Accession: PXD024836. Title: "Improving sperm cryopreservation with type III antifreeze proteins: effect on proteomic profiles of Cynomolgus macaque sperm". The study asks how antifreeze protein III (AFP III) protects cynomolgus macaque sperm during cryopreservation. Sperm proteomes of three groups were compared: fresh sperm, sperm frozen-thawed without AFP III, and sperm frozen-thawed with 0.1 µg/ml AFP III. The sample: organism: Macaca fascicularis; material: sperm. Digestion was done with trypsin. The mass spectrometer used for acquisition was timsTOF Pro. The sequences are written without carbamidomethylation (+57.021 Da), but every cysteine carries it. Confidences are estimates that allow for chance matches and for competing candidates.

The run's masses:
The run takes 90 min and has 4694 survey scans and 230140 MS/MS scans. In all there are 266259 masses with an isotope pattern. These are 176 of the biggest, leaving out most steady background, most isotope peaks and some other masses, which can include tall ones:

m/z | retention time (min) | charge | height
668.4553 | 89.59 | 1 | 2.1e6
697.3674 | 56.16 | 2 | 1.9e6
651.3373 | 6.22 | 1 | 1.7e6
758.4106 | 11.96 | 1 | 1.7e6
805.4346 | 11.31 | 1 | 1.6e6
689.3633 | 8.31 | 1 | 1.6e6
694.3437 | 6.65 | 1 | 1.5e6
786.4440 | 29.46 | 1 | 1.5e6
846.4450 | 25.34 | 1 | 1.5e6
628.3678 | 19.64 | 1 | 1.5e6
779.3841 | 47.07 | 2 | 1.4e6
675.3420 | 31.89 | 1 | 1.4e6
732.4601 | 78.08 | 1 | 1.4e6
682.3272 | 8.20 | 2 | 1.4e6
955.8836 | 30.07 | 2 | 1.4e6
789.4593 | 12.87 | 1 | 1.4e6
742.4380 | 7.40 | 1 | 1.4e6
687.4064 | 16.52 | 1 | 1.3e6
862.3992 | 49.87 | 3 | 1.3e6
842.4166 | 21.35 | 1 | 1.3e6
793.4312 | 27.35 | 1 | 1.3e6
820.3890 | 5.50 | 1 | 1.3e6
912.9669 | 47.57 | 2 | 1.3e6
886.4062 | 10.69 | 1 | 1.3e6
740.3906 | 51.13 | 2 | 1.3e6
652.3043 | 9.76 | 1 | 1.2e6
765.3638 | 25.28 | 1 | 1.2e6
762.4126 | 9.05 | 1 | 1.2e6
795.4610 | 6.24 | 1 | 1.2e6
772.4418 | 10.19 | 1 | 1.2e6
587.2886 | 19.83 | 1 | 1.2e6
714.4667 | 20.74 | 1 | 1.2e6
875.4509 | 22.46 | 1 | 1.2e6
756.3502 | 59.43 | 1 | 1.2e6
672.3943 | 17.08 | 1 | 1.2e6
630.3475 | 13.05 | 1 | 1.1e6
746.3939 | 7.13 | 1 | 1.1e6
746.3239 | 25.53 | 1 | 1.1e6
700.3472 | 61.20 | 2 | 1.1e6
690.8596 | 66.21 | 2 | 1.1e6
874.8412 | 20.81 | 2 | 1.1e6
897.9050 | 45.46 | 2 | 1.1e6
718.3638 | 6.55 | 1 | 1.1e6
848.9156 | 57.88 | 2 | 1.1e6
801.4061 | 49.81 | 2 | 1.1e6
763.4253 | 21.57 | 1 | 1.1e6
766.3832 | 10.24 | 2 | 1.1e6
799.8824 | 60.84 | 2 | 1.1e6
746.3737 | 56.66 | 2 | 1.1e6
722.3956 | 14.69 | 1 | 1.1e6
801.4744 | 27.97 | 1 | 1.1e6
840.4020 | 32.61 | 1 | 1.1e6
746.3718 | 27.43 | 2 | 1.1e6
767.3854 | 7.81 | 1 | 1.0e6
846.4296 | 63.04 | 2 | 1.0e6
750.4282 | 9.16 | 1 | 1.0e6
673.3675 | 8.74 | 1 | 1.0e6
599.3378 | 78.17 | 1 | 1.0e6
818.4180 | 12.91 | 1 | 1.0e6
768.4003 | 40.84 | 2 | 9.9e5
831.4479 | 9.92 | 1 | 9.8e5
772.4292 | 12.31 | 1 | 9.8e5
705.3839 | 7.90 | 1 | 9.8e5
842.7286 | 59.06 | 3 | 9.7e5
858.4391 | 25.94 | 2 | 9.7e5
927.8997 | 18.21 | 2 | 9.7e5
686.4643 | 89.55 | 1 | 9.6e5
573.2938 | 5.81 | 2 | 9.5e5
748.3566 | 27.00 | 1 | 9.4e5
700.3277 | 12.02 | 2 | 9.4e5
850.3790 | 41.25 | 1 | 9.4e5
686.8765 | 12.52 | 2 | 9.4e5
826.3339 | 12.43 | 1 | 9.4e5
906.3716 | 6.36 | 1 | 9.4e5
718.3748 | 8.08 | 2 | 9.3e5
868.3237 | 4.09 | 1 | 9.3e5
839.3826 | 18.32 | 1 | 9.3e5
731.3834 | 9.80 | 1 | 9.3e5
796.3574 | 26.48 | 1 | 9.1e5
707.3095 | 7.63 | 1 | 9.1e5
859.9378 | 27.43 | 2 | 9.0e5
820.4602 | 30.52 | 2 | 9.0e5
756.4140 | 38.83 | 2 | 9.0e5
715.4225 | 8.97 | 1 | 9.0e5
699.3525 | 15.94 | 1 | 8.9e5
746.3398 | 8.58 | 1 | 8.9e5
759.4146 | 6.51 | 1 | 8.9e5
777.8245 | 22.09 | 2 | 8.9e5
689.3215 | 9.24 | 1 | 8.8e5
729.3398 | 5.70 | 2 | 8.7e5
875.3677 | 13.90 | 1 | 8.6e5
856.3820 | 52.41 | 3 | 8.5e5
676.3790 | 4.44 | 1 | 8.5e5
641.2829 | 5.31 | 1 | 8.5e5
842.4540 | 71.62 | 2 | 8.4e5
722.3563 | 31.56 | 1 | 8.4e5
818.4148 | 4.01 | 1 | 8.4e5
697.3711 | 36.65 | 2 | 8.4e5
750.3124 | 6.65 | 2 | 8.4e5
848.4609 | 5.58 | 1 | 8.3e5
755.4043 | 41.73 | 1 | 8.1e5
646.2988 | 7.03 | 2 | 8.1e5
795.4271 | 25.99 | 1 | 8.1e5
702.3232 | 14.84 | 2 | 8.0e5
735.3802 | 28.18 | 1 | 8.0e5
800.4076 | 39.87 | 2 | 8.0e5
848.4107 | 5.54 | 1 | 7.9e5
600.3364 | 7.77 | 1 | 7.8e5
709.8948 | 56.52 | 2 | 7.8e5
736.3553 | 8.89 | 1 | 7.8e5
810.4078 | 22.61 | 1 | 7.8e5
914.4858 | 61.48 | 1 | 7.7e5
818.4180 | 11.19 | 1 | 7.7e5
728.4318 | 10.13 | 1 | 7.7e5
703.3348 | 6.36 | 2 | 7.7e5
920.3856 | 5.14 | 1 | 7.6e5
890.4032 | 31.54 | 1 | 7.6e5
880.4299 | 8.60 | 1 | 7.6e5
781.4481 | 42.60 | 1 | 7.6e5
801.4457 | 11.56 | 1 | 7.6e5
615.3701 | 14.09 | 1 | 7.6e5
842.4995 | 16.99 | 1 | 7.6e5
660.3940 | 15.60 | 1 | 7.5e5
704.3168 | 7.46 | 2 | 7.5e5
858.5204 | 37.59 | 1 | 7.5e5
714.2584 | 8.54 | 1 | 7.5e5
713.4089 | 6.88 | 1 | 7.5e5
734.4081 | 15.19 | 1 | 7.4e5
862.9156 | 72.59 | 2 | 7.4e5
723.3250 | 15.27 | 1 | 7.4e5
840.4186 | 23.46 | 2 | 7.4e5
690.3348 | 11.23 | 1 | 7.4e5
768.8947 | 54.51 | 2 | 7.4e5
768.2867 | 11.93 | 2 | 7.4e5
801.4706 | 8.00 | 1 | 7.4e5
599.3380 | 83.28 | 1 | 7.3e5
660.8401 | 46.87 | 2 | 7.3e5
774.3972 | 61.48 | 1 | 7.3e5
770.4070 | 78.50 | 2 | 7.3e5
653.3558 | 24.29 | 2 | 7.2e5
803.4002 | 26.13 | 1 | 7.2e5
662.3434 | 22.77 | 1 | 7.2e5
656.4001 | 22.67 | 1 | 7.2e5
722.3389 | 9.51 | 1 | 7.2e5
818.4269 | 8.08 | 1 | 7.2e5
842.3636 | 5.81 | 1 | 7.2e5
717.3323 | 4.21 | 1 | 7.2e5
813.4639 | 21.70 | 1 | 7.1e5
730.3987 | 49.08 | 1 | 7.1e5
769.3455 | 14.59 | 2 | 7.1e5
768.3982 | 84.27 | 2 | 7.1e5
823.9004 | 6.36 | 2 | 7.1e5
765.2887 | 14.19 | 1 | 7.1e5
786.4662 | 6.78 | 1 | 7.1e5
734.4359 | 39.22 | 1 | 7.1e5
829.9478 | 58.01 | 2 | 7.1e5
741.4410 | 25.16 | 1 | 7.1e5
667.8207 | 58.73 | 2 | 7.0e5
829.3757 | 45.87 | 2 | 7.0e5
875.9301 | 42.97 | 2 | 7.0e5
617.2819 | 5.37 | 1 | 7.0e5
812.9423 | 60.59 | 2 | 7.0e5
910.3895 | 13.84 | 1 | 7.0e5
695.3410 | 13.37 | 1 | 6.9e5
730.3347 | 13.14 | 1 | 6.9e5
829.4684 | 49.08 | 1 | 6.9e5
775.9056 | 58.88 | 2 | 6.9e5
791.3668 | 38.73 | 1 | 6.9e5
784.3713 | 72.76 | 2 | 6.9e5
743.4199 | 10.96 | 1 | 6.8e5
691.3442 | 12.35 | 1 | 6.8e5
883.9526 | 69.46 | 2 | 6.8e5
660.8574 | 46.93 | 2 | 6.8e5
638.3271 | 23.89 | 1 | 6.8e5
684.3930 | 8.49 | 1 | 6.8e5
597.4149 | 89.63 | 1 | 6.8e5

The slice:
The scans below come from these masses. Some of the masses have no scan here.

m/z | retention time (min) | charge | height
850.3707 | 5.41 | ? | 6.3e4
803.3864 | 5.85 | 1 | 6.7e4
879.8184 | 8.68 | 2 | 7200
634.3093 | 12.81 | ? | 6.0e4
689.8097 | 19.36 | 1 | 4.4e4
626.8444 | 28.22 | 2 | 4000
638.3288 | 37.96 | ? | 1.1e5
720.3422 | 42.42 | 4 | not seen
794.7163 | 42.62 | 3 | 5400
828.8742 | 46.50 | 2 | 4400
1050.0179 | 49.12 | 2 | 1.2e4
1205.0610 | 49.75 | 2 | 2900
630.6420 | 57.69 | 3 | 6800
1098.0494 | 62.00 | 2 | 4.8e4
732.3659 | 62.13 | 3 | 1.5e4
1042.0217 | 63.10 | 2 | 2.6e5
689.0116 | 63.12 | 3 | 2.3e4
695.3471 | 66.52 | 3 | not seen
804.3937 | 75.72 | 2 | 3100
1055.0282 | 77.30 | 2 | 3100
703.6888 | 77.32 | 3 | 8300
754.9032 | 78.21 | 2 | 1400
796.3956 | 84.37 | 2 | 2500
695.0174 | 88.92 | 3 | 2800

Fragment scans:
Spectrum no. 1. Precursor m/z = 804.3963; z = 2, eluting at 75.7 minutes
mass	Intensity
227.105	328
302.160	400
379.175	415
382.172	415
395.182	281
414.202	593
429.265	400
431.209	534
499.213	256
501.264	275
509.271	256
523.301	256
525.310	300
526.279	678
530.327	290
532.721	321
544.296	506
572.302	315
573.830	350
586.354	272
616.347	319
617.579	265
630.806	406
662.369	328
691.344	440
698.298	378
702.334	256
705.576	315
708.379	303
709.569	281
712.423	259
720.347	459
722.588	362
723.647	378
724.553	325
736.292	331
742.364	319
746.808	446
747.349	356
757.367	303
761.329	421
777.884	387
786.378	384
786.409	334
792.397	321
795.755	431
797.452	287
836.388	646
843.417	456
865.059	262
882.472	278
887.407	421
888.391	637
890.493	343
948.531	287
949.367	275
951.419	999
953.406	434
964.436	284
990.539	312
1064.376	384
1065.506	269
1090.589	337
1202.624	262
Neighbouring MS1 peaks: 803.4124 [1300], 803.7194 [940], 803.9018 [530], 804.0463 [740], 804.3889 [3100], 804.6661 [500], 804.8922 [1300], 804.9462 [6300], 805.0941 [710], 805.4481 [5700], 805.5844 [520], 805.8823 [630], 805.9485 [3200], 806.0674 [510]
Likeliest peptide: DITTLLDSLEQGM[Oxidation]R
ID confidence: 90%
What each peak is: y(8) = 951.419, b(5)-H2O = 526.279, y(7) = 836.388, b(4) = 431.209, b(5) = 544.296, y(3) = 379.175, y(11)-H2O(2+) = 630.806

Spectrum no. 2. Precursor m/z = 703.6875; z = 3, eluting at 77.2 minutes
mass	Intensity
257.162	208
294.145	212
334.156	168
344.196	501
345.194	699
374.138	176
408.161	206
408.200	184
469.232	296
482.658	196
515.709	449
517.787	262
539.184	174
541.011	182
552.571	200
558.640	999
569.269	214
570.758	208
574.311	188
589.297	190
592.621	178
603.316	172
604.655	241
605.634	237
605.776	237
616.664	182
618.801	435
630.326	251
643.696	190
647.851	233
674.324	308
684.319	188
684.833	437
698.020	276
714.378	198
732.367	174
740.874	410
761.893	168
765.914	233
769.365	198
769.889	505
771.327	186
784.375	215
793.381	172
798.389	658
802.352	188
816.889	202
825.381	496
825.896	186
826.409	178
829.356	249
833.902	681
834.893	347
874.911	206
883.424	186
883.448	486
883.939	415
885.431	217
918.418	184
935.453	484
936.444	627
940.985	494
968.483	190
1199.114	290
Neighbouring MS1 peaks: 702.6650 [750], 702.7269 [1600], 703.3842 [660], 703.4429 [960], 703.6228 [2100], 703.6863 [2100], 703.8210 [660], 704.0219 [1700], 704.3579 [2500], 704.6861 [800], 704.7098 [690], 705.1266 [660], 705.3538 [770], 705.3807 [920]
Likeliest peptide: [Delta:H(2)C(2)]-FGIVEGLMTTVHSYTATQK
ID confidence: 40%
Other candidates: another sequence or form (confidence 60%)
What each peak is: y(15)(2+) = 833.902, y(7) = 798.389, b(3) = 344.196, y(15)-NH3(2+) = 825.381, y(16)(2+) = 883.448, y(8) = 935.453, y(11)(2+) = 618.801, y(13)(2+) = 740.874, precursor-NH3(3+) = 698.020, y(2)-H2O = 257.162, y(16)-NH3(2+) = 874.911, y(16)(3+) = 589.297, y(18)(2+) = 968.483, y(12)(2+) = 684.319, y(8)-NH3 = 918.418, y(13)-NH3(2+) = 732.367

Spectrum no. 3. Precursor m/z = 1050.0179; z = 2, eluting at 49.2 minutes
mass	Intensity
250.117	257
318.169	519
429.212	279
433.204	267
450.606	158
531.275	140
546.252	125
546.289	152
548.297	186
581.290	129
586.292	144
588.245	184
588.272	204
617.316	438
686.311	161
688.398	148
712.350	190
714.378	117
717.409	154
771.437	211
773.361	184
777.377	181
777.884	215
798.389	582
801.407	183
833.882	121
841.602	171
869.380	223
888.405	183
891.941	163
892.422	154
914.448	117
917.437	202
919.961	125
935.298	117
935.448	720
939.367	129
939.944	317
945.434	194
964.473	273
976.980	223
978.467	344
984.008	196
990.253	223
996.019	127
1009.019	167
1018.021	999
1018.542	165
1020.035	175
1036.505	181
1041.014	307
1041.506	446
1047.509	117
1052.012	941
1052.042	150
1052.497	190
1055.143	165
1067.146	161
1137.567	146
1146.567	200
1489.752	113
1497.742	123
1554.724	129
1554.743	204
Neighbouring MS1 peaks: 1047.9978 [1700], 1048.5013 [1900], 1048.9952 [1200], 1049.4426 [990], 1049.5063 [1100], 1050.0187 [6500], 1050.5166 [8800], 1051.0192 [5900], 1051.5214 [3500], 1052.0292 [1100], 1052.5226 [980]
Likeliest peptide: FGIVEGLM[Oxidation]TTVHSYTATQK
ID confidence: 90%
What each peak is: precursor-CH4SO(2+) = 1018.021, y(8) = 935.448, y(7) = 798.389, precursor-NH3(2+) = 1041.506, precursor-H2O(2+) = 1041.014, b(9) = 964.473, y(14)(2+) M+1 = 777.884, y(8)-H2O = 917.437, b(11)-H2O = 1146.567, y(5) = 548.297, y(14)(2+) = 777.377, b(5) = 546.289, y(5)-NH3 = 531.275, b(10)-H2O = 1047.509, y(14)-CH4SO = 1489.752

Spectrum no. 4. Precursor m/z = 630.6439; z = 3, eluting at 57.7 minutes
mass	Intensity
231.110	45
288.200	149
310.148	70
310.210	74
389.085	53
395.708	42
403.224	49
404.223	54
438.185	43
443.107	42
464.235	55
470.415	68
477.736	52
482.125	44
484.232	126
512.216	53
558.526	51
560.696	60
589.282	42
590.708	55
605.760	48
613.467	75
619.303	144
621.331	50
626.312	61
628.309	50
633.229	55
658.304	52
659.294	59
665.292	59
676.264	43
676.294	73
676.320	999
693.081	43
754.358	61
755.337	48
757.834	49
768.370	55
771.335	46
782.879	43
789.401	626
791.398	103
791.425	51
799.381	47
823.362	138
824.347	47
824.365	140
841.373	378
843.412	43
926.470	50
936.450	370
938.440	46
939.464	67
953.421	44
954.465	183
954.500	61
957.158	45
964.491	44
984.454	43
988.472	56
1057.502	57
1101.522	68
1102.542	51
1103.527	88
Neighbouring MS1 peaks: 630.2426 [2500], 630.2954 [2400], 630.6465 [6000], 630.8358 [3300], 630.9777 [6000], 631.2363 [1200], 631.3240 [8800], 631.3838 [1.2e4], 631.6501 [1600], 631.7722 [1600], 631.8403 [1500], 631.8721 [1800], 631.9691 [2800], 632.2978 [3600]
Likeliest peptide: TWSHLESIFIGSEDIR
ID confidence: 99%
What each peak is: y(6) = 676.320, y(7) = 789.401, b(7) = 841.373, b(8)-H2O = 936.450, b(8) = 954.465, y(2) = 288.200, y(5) = 619.303, b(7)-H2O M+1 = 824.365, b(7)-H2O = 823.362, y(5)(2+) = 310.148, b(9) = 1101.522, b(6) = 754.358, y(6)-NH3 = 659.294, b(4) = 512.216, b(8)(2+) = 477.736, y(6)-H2O = 658.304, a(8) = 926.470, y(3) = 403.224

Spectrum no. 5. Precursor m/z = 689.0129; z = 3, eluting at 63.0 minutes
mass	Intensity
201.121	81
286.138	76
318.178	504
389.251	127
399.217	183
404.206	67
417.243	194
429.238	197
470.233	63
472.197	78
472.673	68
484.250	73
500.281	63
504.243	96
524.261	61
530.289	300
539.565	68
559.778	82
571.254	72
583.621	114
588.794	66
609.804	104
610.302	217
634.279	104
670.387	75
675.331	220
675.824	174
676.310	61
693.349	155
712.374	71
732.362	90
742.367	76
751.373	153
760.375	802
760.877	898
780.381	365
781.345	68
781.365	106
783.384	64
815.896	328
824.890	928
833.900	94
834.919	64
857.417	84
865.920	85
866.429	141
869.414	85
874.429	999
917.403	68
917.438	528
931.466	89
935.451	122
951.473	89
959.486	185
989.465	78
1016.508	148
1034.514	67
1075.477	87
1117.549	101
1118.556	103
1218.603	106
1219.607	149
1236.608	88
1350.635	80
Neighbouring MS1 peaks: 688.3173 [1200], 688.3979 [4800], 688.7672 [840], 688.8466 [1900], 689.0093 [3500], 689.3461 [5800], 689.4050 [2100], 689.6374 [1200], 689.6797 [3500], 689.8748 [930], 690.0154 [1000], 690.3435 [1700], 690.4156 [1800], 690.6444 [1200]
Likeliest peptide: none found

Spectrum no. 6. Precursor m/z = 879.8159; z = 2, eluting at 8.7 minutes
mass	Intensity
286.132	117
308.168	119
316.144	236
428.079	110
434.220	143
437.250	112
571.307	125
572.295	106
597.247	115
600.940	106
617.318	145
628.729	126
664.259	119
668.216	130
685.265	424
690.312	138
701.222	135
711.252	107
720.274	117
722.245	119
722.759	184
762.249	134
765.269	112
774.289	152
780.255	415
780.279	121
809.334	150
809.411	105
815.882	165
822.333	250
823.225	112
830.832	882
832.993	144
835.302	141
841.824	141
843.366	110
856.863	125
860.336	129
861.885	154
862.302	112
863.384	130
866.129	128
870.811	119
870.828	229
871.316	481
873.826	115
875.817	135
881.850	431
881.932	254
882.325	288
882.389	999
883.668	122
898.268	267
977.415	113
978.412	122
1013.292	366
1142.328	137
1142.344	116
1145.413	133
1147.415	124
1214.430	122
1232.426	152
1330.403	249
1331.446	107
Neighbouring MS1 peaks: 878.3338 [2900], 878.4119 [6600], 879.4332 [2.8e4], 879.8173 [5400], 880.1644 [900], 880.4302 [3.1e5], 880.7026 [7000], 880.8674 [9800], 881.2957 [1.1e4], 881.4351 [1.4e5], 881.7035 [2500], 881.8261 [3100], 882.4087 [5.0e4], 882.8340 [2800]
Likeliest peptide: LSDLSTEDDDS[Phospho]GHCK
ID confidence: 90%
What each peak is: precursor-H3PO4(2+) = 830.832, precursor-NH3(2+) = 871.316, y(6)-H3PO4 = 685.265, y(8) = 1013.292, y(7) = 898.268, y(11) = 1330.403, b(3) = 316.144, precursor-H2O(2+) = 870.828, y(14)-H3PO4(2+) = 774.289, y(11)-H3PO4 = 1232.426, b(6) = 617.318, y(10)-H3PO4 = 1145.413, y(5) = 668.216, y(12)(2+) = 722.245, y(9) = 1142.344, b(8)-H2O = 843.366

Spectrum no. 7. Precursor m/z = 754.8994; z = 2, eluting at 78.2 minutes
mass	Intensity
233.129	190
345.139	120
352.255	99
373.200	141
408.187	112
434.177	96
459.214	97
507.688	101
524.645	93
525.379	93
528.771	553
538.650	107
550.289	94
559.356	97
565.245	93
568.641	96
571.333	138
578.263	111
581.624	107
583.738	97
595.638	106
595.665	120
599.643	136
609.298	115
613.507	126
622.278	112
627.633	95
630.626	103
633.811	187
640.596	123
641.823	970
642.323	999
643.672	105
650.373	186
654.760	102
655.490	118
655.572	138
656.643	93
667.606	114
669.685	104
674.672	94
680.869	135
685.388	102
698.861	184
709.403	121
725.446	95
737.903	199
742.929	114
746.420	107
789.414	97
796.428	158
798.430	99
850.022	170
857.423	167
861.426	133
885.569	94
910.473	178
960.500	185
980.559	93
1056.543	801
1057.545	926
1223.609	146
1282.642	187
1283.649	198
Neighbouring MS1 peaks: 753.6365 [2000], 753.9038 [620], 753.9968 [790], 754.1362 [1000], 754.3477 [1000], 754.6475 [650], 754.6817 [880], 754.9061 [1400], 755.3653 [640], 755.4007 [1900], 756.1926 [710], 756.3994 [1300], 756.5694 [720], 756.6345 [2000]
Likeliest peptide: not identified

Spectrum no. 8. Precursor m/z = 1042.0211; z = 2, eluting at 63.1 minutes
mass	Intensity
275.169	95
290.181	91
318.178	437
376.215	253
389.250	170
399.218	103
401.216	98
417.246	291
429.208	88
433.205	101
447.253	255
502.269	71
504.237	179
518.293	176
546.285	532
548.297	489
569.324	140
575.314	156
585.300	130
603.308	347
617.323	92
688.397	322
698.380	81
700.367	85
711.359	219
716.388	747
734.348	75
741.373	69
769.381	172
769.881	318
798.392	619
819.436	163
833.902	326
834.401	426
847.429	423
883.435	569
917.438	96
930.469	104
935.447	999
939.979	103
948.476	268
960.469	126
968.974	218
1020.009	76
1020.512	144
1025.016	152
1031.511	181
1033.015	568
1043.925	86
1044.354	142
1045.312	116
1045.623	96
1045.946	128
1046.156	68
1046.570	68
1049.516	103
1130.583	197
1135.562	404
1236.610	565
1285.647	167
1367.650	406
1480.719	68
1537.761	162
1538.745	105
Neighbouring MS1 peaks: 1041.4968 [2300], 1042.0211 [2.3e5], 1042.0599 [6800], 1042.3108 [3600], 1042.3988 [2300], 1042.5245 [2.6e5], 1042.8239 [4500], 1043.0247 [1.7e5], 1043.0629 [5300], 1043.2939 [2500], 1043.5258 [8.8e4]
Relative to scan 3, the neutral mass is about 15.99 Da lighter. The peaks in common include that scan's b(5), y(5), y(7) and y(8). Moved by the same mass, divided by the ion's charge: scan 3's b(9) to 948.476, y(14)(2+) to 769.381.
Likeliest peptide: FGIVEGLMTTVHSYTATQK
ID confidence: 99%
What each peak is: y(8) = 935.447, b(7) = 716.388, y(7) = 798.392, y(16)(2+) = 883.435, precursor-H2O(2+) = 1033.015, y(11) = 1236.610, b(5) = 546.285, y(5) = 548.297, b(3) = 318.178, y(15)(2+) M+1 = 834.401, b(8) = 847.429, y(12) = 1367.650, y(10) = 1135.562, b(6) = 603.308, y(15)(2+) = 833.902, a(7) = 688.397, y(14)(2+) M+1 = 769.881, b(4) = 417.246, b(9) = 948.476, y(4) = 447.253, y(3) = 376.215, y(6) = 711.359, b(18)(2+) = 968.974, b(11)-H2O = 1130.583, b(10)-H2O = 1031.511, a(5) = 518.293, y(14)(2+) = 769.381, a(4) = 389.250, b(12) = 1285.647, a(8) = 819.436, y(14) = 1537.761, a(6) = 575.314, b(6)-H2O = 585.300, b(9)-H2O = 930.469, y(17)(2+) = 939.979, int. GIVE = 399.218, b(10) = 1049.516, int. MTTV = 433.205, y(8)-H2O = 917.438, y(2) = 275.169, a(3) = 290.181, b(7)-H2O = 698.380, y(13) = 1480.719

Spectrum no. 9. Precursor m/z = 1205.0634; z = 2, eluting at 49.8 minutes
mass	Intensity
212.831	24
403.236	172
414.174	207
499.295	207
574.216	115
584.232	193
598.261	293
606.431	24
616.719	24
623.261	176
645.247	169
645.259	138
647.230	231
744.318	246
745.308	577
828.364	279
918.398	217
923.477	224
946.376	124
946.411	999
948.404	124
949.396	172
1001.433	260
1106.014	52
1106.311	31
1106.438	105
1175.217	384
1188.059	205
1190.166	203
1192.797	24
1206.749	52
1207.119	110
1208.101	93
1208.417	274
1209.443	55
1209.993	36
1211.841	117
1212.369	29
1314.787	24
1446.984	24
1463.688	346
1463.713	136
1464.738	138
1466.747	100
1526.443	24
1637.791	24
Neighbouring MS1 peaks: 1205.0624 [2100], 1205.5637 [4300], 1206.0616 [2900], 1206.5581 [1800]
Likeliest peptide: PGMQCAVTTPPPSYYPYPNLR
ID confidence: 60%
Other candidates: another sequence or form (confidence 40%)
What each peak is: b(9) = 946.411, b(7) = 744.318, b(4) = 414.174, y(4) = 499.295, b(6) = 645.247, y(12) = 1463.713, b(5) = 574.216

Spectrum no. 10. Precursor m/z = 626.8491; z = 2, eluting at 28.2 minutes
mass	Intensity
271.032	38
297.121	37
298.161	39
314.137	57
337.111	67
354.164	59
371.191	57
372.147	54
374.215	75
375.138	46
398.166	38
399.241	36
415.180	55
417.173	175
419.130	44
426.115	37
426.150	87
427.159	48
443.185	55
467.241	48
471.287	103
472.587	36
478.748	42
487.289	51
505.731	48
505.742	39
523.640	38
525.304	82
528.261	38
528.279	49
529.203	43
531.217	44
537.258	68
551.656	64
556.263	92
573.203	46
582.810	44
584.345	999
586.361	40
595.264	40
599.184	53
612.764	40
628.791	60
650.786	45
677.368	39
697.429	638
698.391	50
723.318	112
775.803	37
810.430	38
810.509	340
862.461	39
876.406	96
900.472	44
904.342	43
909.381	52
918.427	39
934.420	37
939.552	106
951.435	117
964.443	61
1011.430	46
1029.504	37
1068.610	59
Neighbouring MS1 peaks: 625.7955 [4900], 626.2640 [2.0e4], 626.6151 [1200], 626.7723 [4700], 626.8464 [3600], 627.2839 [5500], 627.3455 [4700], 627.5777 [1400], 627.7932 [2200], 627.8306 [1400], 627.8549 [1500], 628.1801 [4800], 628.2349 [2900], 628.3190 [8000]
Likeliest peptide: ANQEILPIAQR
ID confidence: 99%
What each peak is: y(5) = 584.345, y(6) = 697.429, y(7) = 810.509, y(8) = 939.552, b(5) = 556.263, b(4)-NH3 = 426.150, y(9)-H2O(2+) = 525.304, y(3) = 374.215, int. QEI = 371.191, b(3) = 314.137, b(4) = 443.185, int. NQE = 372.147, y(4) = 487.289, y(10)-NH3(2+) = 582.810, b(8)-NH3 = 862.461, b(3)-NH3 = 297.121

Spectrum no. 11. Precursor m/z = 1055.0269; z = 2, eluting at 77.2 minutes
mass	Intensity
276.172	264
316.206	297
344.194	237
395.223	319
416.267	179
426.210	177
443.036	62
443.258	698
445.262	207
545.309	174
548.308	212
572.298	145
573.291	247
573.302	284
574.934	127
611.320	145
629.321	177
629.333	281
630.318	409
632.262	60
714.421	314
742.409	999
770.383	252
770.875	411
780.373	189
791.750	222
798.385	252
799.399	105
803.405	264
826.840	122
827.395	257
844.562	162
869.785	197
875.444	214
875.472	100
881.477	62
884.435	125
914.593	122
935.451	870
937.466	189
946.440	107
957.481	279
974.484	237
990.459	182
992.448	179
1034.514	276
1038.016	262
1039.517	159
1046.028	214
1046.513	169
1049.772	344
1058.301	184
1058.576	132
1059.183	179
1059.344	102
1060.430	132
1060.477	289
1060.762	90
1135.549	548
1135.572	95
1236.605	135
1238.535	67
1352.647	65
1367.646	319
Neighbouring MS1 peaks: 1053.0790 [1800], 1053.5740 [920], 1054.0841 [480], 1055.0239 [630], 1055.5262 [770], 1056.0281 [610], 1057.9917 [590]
Relative to scan 8, the neutral mass is about 26.01 Da heavier. The peaks in common include scan 8's y(5), y(7), y(8), y(10), y(11) and y(12). Moved by the same mass: scan 8's b(3) to 344.194, b(4) to 443.258, b(5) to 572.298, b(6) to 629.333, b(7) to 742.409.
Likeliest peptide: [Delta:H(2)C(2)]-FGIVEGLMTTVHSYTATQK
ID confidence: 90%
What each peak is: b(7) = 742.409, y(8) = 935.451, b(4) = 443.258, y(12) = 1367.646, a(3) = 316.206, b(6) = 629.333, y(9) = 1034.514, y(7) = 798.385, b(3) = 344.194, b(9) = 974.484, precursor-H2O(2+) = 1046.028, y(5) = 548.308, y(7)-H2O = 780.373, precursor-NH3(2+) = 1046.513, b(5) = 572.298, b(6)-H2O = 611.320, y(11) = 1236.605, y(10) = 1135.572

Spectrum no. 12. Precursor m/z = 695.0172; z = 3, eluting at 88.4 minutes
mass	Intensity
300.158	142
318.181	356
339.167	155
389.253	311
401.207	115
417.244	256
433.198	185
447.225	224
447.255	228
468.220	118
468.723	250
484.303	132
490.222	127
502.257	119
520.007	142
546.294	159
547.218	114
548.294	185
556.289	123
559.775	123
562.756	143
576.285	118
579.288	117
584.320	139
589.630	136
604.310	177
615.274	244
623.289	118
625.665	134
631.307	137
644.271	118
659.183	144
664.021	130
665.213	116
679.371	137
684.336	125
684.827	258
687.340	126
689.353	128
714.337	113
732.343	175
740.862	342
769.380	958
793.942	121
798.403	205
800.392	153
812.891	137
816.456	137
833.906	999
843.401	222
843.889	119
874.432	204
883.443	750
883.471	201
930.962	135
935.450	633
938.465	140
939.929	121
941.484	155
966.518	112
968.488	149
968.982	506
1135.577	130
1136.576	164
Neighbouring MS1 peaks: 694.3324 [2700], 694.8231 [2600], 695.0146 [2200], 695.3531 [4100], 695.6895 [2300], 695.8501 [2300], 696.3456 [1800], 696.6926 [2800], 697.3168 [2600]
Same neutral mass as scan 8, at another charge, but 25 min later. Recurring here: that scan's y(4), y(5), y(7), y(8), y(10), y(14)(2+), y(15)(2+) and y(16)(2+).
Likeliest peptide: FGIVEGLMTTVHSYTATQK
ID confidence: 99%
What each peak is: y(15)(2+) = 833.906, y(14)(2+) = 769.380, y(16)(2+) = 883.443, y(8) = 935.450, b(18)(2+) = 968.982, b(3) = 318.181, y(13)(2+) = 740.862, a(4) = 389.253, b(4) = 417.244, y(4) = 447.255, int. LMTT = 447.225, y(7) = 798.403, y(16)-H2O(2+) = 874.432, y(5) = 548.294, y(10) M+1 = 1136.576, b(5) = 546.294, y(18)(2+) = 968.488, y(17)-H2O(2+) = 930.962, y(10) = 1135.577, precursor-NH3(3+) = 689.353, y(12)(2+) = 684.336, y(10)-NH3(2+) = 559.775

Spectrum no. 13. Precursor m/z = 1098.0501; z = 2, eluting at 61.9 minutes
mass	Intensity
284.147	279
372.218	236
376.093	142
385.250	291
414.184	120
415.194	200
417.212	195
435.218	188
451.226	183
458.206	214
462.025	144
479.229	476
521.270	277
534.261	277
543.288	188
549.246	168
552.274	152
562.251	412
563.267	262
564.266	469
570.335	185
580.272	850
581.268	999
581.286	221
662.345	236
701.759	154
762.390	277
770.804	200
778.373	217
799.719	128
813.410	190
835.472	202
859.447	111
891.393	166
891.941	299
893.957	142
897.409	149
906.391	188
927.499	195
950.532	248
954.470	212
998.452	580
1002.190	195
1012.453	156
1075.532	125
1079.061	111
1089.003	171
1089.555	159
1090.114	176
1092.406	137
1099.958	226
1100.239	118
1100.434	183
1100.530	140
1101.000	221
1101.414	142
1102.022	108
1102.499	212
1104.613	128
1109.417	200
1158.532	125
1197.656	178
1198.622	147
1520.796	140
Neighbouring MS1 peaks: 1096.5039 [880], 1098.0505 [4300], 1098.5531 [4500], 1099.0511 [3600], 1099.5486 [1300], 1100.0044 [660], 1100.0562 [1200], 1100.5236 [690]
Likeliest peptide: PAFYTPTGYGTLVQEGGAPIR
ID confidence: 35%
Other candidates: another sequence or form (confidence 65%)
What each peak is: b(5) = 580.272, b(9) = 998.452, b(4) = 479.229, y(3) = 385.250, b(7) = 778.373, y(6) = 570.335, y(12) = 1197.656, precursor-NH3(2+) = 1089.555

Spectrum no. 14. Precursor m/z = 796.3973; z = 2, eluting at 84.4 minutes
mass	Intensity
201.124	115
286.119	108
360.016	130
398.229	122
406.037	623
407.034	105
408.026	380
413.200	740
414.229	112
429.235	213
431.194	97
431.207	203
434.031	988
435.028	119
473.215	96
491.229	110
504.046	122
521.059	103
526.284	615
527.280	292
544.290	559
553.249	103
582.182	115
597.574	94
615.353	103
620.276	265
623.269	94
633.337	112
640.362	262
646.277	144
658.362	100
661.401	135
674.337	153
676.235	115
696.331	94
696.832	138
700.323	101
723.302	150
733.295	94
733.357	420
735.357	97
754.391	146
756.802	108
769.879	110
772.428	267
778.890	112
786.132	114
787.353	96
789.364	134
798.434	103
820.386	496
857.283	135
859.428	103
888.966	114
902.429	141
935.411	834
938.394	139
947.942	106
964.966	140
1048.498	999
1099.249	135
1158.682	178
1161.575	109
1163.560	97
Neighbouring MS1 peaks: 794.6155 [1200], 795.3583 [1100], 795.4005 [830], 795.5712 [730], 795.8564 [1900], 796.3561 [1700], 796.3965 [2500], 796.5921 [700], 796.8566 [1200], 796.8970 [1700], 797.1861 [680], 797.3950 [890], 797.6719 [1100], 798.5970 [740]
Compared with scan 1, this peptide measures about 16.00 Da lighter. Recurring here: that scan's b(4) and b(5). Moved by the same mass: that scan's y(7) to 820.386, y(8) to 935.411.
Likeliest peptide: DITTLLDSLEQGMR
ID confidence: 90%
What each peak is: y(9) = 1048.498, y(8) = 935.411, b(4)-H2O = 413.200, b(5)-H2O = 526.284, b(5) = 544.290, y(7) = 820.386, y(6) = 733.357, y(5) = 620.276, b(4) = 431.207, b(7)-H2O = 754.391, y(4) = 491.229, y(10) = 1161.575, b(8) = 859.428

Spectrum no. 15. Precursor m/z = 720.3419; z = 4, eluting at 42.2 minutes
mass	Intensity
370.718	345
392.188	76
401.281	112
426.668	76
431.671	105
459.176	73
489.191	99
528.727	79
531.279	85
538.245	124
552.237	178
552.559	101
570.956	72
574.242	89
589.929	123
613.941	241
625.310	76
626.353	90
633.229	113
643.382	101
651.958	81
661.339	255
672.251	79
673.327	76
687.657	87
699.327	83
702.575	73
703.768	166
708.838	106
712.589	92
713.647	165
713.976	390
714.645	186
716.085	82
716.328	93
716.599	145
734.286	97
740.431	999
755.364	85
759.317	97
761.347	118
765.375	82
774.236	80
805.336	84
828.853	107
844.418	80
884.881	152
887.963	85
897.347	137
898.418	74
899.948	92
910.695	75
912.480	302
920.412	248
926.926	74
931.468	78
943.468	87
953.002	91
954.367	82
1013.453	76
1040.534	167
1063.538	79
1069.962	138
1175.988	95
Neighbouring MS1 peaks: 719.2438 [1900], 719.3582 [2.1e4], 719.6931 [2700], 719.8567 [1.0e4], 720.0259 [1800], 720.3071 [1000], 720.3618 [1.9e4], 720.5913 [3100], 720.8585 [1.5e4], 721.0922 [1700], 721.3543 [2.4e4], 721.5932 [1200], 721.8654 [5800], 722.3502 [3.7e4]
Likeliest peptide: STCHFTYPASHDLHLAQGDPNQLLR
ID confidence: 90%
What each peak is: y(6) = 740.431, b(19)(3+) M+1 = 713.976, y(6)(2+) = 370.718, y(8) = 912.480, y(18)(3+) = 661.339, b(14)(3+) = 552.237, y(9) = 1040.534, b(19)(3+) = 713.647, b(19)(2+) = 1069.962, b(7) = 897.347, b(15)(3+) = 589.929, b(5) = 633.229, y(3) = 401.281, y(5) = 643.382, b(6) = 734.286, b(13)(2+) = 759.317, y(5)-NH3 = 626.353, precursor-NH3(4+) = 716.085

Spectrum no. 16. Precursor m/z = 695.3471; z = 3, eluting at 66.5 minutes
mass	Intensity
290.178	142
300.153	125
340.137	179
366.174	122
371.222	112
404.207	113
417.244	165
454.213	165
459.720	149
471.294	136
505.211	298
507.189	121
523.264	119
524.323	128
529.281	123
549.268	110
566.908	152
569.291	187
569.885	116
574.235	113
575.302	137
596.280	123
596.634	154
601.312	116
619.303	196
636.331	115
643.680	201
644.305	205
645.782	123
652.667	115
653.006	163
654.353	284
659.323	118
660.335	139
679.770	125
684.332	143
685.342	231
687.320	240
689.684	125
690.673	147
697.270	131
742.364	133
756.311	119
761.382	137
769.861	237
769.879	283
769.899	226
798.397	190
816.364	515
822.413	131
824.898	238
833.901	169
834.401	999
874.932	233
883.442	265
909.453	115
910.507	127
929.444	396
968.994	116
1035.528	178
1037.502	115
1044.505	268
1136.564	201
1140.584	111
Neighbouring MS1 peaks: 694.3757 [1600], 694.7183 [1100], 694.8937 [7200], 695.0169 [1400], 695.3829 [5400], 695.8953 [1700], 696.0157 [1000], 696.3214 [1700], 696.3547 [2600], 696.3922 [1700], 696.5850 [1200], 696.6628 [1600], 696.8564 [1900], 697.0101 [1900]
Likeliest peptide: FGIVEGLMTTVHSYTATQ[Deamidated]K
ID confidence: 20%
Other candidates: FGIVEGLMTTVHSYTATQK with an M+1 precursor (confidence 5%); another sequence or form (confidence 75%)
What each peak is under the best match: y(15)(2+) = 834.401, y(14)(2+) = 769.879, y(16)-H2O(2+) = 874.932, y(10) = 1136.564, y(11)(2+) = 619.303, y(9) = 1035.528, b(4) = 417.244, y(8)-H2O(2+) = 459.720, int. EGL = 300.153, precursor-NH3(3+) = 689.684, y(18)(2+) = 968.994

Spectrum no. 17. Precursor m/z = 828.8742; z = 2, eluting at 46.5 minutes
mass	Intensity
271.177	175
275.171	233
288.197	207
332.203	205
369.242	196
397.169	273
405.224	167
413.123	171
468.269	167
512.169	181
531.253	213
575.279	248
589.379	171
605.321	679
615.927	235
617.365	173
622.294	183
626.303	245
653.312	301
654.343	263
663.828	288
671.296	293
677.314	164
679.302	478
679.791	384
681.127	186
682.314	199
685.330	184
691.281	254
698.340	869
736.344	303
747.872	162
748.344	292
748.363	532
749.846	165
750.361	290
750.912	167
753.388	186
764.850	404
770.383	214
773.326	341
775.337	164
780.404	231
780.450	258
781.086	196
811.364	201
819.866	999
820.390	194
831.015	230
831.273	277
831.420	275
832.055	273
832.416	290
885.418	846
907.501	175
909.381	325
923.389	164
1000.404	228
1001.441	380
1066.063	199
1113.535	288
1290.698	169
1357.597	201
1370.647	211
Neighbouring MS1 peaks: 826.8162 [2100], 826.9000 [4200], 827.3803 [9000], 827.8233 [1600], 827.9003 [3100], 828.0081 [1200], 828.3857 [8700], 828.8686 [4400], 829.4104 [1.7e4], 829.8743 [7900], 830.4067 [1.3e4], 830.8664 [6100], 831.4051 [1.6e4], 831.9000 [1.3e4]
Likeliest peptide: EGLDEIDHAEMELR
ID confidence: 65%
Other candidates: another sequence or form (confidence 35%)
What each peak is: precursor-H2O(2+) = 819.866, y(7) = 885.418, y(6) = 748.363, y(11)(2+) = 679.302, b(8) = 909.381, y(9) = 1113.535, b(4)-H2O = 397.169, y(4)-NH3 = 531.253, y(2) = 288.197, y(11) = 1357.597, y(2)-NH3 = 271.177, y(5) = 677.314

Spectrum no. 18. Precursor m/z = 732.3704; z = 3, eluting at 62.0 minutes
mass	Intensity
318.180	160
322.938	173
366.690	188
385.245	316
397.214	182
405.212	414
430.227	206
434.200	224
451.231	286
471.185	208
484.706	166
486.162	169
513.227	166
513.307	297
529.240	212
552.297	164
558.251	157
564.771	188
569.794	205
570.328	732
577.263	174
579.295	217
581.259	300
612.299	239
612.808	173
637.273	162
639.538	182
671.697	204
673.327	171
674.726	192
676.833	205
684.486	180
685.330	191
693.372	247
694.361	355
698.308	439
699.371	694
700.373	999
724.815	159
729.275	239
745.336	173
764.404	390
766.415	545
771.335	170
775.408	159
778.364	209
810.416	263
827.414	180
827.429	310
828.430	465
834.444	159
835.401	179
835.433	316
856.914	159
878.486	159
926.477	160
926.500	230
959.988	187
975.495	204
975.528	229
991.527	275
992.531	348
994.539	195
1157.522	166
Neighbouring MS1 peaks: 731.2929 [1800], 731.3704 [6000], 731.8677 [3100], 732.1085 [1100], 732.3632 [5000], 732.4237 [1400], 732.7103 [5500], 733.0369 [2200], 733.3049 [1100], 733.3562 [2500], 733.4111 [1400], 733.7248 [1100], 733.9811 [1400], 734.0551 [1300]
Likeliest peptide: PAFYTPTGYGTLVQEGGAPIR
ID confidence: 90%
What each peak is: y(14)-H2O(2+) = 700.373, y(6) = 570.328, y(7) = 699.371, y(8)-H2O(2+) = 405.212, y(3) = 385.245, y(8) = 827.429, y(5) = 513.307, y(8)-NH3 = 810.416, y(9) = 926.500, b(7) = 778.364, b(8) = 835.401

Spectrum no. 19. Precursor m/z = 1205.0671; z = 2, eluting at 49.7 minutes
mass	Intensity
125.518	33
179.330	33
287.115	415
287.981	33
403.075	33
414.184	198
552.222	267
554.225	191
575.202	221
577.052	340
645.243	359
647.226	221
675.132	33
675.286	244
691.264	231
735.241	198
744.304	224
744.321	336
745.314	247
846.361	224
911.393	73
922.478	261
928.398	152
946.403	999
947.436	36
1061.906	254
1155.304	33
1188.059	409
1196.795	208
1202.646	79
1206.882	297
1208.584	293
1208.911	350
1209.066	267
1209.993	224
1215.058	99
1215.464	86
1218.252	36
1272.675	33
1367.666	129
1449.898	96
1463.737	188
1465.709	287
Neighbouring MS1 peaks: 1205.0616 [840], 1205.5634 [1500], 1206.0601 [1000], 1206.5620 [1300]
Likeliest peptide: PGMQCAVTTPPPSYYPYPNLR
ID confidence: 55%
Other candidates: another sequence or form (confidence 45%)
What each peak is: b(9) = 946.403, b(6) = 645.243, b(7) = 744.321, y(7) = 922.478, b(4) = 414.184, y(12) = 1463.737, b(9)-H2O = 928.398

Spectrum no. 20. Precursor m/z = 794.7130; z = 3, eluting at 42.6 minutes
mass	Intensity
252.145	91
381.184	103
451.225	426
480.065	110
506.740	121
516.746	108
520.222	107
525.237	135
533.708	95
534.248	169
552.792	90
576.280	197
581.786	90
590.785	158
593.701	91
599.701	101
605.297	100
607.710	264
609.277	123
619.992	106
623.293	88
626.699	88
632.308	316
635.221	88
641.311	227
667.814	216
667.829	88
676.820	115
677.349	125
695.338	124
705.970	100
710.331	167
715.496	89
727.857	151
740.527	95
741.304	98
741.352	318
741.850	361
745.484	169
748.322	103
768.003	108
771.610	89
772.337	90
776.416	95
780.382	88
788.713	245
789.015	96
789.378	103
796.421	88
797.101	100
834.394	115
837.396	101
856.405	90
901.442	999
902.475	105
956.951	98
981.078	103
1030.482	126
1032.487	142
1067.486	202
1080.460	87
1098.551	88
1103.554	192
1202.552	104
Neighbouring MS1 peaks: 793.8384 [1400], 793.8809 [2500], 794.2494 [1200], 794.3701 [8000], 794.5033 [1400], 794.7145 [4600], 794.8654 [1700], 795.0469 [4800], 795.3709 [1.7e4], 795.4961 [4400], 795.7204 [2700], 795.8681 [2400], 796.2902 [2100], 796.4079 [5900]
Likeliest peptide: PPNYHTPPYLTAEPEVTYHR
ID confidence: 90%
What each peak is: y(7) = 901.442, y(7)(2+) = 451.225, b(13)(2+) M+1 = 741.850, b(13)(2+) = 741.352, b(11)-H2O(2+) = 632.308, precursor-H2O(3+) = 788.713, b(11)(2+) = 641.311, b(9) = 1067.486, y(4) = 576.280, b(9)(2+) = 534.248, b(6) = 710.331, b(10)(2+) = 590.785, b(9)-H2O(2+) = 525.237, y(8) = 1030.482, b(5) = 609.277, y(8)-H2O(2+) = 506.740, b(12)(2+) = 676.820, y(10) = 1202.552, b(7)-H2O = 789.378, b(10)-H2O(2+) = 581.786, b(12)-H2O(2+) = 667.829

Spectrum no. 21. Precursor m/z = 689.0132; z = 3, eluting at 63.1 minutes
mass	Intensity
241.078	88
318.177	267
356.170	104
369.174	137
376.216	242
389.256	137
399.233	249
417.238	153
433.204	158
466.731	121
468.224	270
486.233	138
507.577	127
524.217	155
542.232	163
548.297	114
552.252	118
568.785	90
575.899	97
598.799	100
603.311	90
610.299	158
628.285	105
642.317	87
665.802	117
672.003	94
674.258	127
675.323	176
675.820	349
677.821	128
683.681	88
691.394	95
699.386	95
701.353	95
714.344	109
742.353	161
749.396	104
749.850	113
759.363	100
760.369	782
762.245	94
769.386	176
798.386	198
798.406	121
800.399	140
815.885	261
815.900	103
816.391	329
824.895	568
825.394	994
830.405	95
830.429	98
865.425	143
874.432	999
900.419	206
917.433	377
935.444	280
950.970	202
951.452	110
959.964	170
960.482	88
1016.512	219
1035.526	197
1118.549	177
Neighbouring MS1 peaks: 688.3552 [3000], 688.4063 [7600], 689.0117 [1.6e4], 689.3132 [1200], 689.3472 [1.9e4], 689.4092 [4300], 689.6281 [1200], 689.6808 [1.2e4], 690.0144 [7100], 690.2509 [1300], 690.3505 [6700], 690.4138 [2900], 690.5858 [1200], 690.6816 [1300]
Likeliest peptide: FGIVEGLMT[Dehydrated]TVHSYTATQK
ID confidence: 40%
Other candidates: FGIVEGLMTT[Dehydrated]VHSYTATQK (confidence 35%); another sequence or form (confidence 25%)
What each peak is under the best match: y(16)(2+) = 874.432, y(15)(2+) M+1 = 825.394, y(14)(2+) = 760.369, y(15)(2+) = 824.895, y(8)-H2O = 917.433, y(15)-NH3(2+) = 816.391, y(8) = 935.444, y(8)(2+) = 468.224, b(3) = 318.177, b(4)-H2O = 399.233, y(3) = 376.216, y(9)-H2O = 1016.512, b(18)-H2O(2+) = 950.970, y(10)-NH3 = 1118.549, y(12)(2+) = 675.323, b(18)(2+) = 959.964, b(4) = 417.238, y(16)-H2O(2+) = 865.425, y(7) = 798.406, y(5) = 548.297, b(18)-NH3(2+) = 951.452, y(15)-H2O(2+) = 815.900, b(14)(2+) = 759.363, b(6) = 603.311

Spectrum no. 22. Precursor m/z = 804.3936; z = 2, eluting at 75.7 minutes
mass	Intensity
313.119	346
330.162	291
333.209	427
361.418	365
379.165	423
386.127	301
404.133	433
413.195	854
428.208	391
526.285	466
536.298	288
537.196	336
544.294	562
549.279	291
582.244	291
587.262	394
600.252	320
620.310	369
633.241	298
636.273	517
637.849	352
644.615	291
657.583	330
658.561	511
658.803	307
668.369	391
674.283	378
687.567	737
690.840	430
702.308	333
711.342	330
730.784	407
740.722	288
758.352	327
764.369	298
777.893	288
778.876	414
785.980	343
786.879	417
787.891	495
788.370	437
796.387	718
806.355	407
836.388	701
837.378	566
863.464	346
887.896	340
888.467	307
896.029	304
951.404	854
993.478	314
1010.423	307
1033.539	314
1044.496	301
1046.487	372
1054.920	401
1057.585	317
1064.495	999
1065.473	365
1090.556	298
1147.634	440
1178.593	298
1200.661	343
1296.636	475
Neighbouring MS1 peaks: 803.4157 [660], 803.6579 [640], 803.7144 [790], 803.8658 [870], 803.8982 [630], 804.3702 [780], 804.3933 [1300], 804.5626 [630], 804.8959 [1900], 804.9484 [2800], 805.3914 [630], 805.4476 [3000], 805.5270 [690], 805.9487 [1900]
Against scan 14, this peptide measures about 15.99 Da heavier. The peaks in common include that scan's b(5). Moved by the same mass: scan 14's y(5) to 636.273, y(7) to 836.388, y(9) to 1064.495.
Likeliest peptide: DITTLLDSLEQGM[Oxidation]R
ID confidence: 90%
What each peak is: y(9) = 1064.495, y(7) = 836.388, b(5) = 544.294, y(5) = 636.273, b(5)-H2O = 526.285, y(9)-H2O = 1046.487, b(3) = 330.162

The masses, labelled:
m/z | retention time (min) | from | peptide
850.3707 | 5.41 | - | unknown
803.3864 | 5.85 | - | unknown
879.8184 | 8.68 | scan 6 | LSDLSTEDDDS[Phospho]GHCK
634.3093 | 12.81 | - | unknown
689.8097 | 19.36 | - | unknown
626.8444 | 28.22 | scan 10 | ANQEILPIAQR
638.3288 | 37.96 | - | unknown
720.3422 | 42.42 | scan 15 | STCHFTYPASHDLHLAQGDPNQLLR
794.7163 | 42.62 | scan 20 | PPNYHTPPYLTAEPEVTYHR
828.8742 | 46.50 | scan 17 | EGLDEIDHAEMELR (uncertain)
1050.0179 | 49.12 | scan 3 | FGIVEGLM[Oxidation]TTVHSYTATQK
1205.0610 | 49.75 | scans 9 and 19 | PGMQCAVTTPPPSYYPYPNLR (uncertain)
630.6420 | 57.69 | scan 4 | TWSHLESIFIGSEDIR
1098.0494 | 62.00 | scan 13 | PAFYTPTGYGTLVQEGGAPIR (only a guess)
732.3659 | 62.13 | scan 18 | PAFYTPTGYGTLVQEGGAPIR
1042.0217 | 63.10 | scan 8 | FGIVEGLMTTVHSYTATQK
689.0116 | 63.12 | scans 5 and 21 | FGIVEGLMT[Dehydrated]TVHSYTATQK (only a guess)
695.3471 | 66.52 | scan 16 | FGIVEGLMTTVHSYTATQ[Deamidated]K (only a guess)
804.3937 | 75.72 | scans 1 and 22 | DITTLLDSLEQGM[Oxidation]R
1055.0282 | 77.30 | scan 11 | [Delta:H(2)C(2)]-FGIVEGLMTTVHSYTATQK
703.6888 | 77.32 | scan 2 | [Delta:H(2)C(2)]-FGIVEGLMTTVHSYTATQK (only a guess)
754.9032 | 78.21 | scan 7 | unknown
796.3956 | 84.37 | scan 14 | DITTLLDSLEQGMR
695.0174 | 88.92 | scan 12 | FGIVEGLMTTVHSYTATQK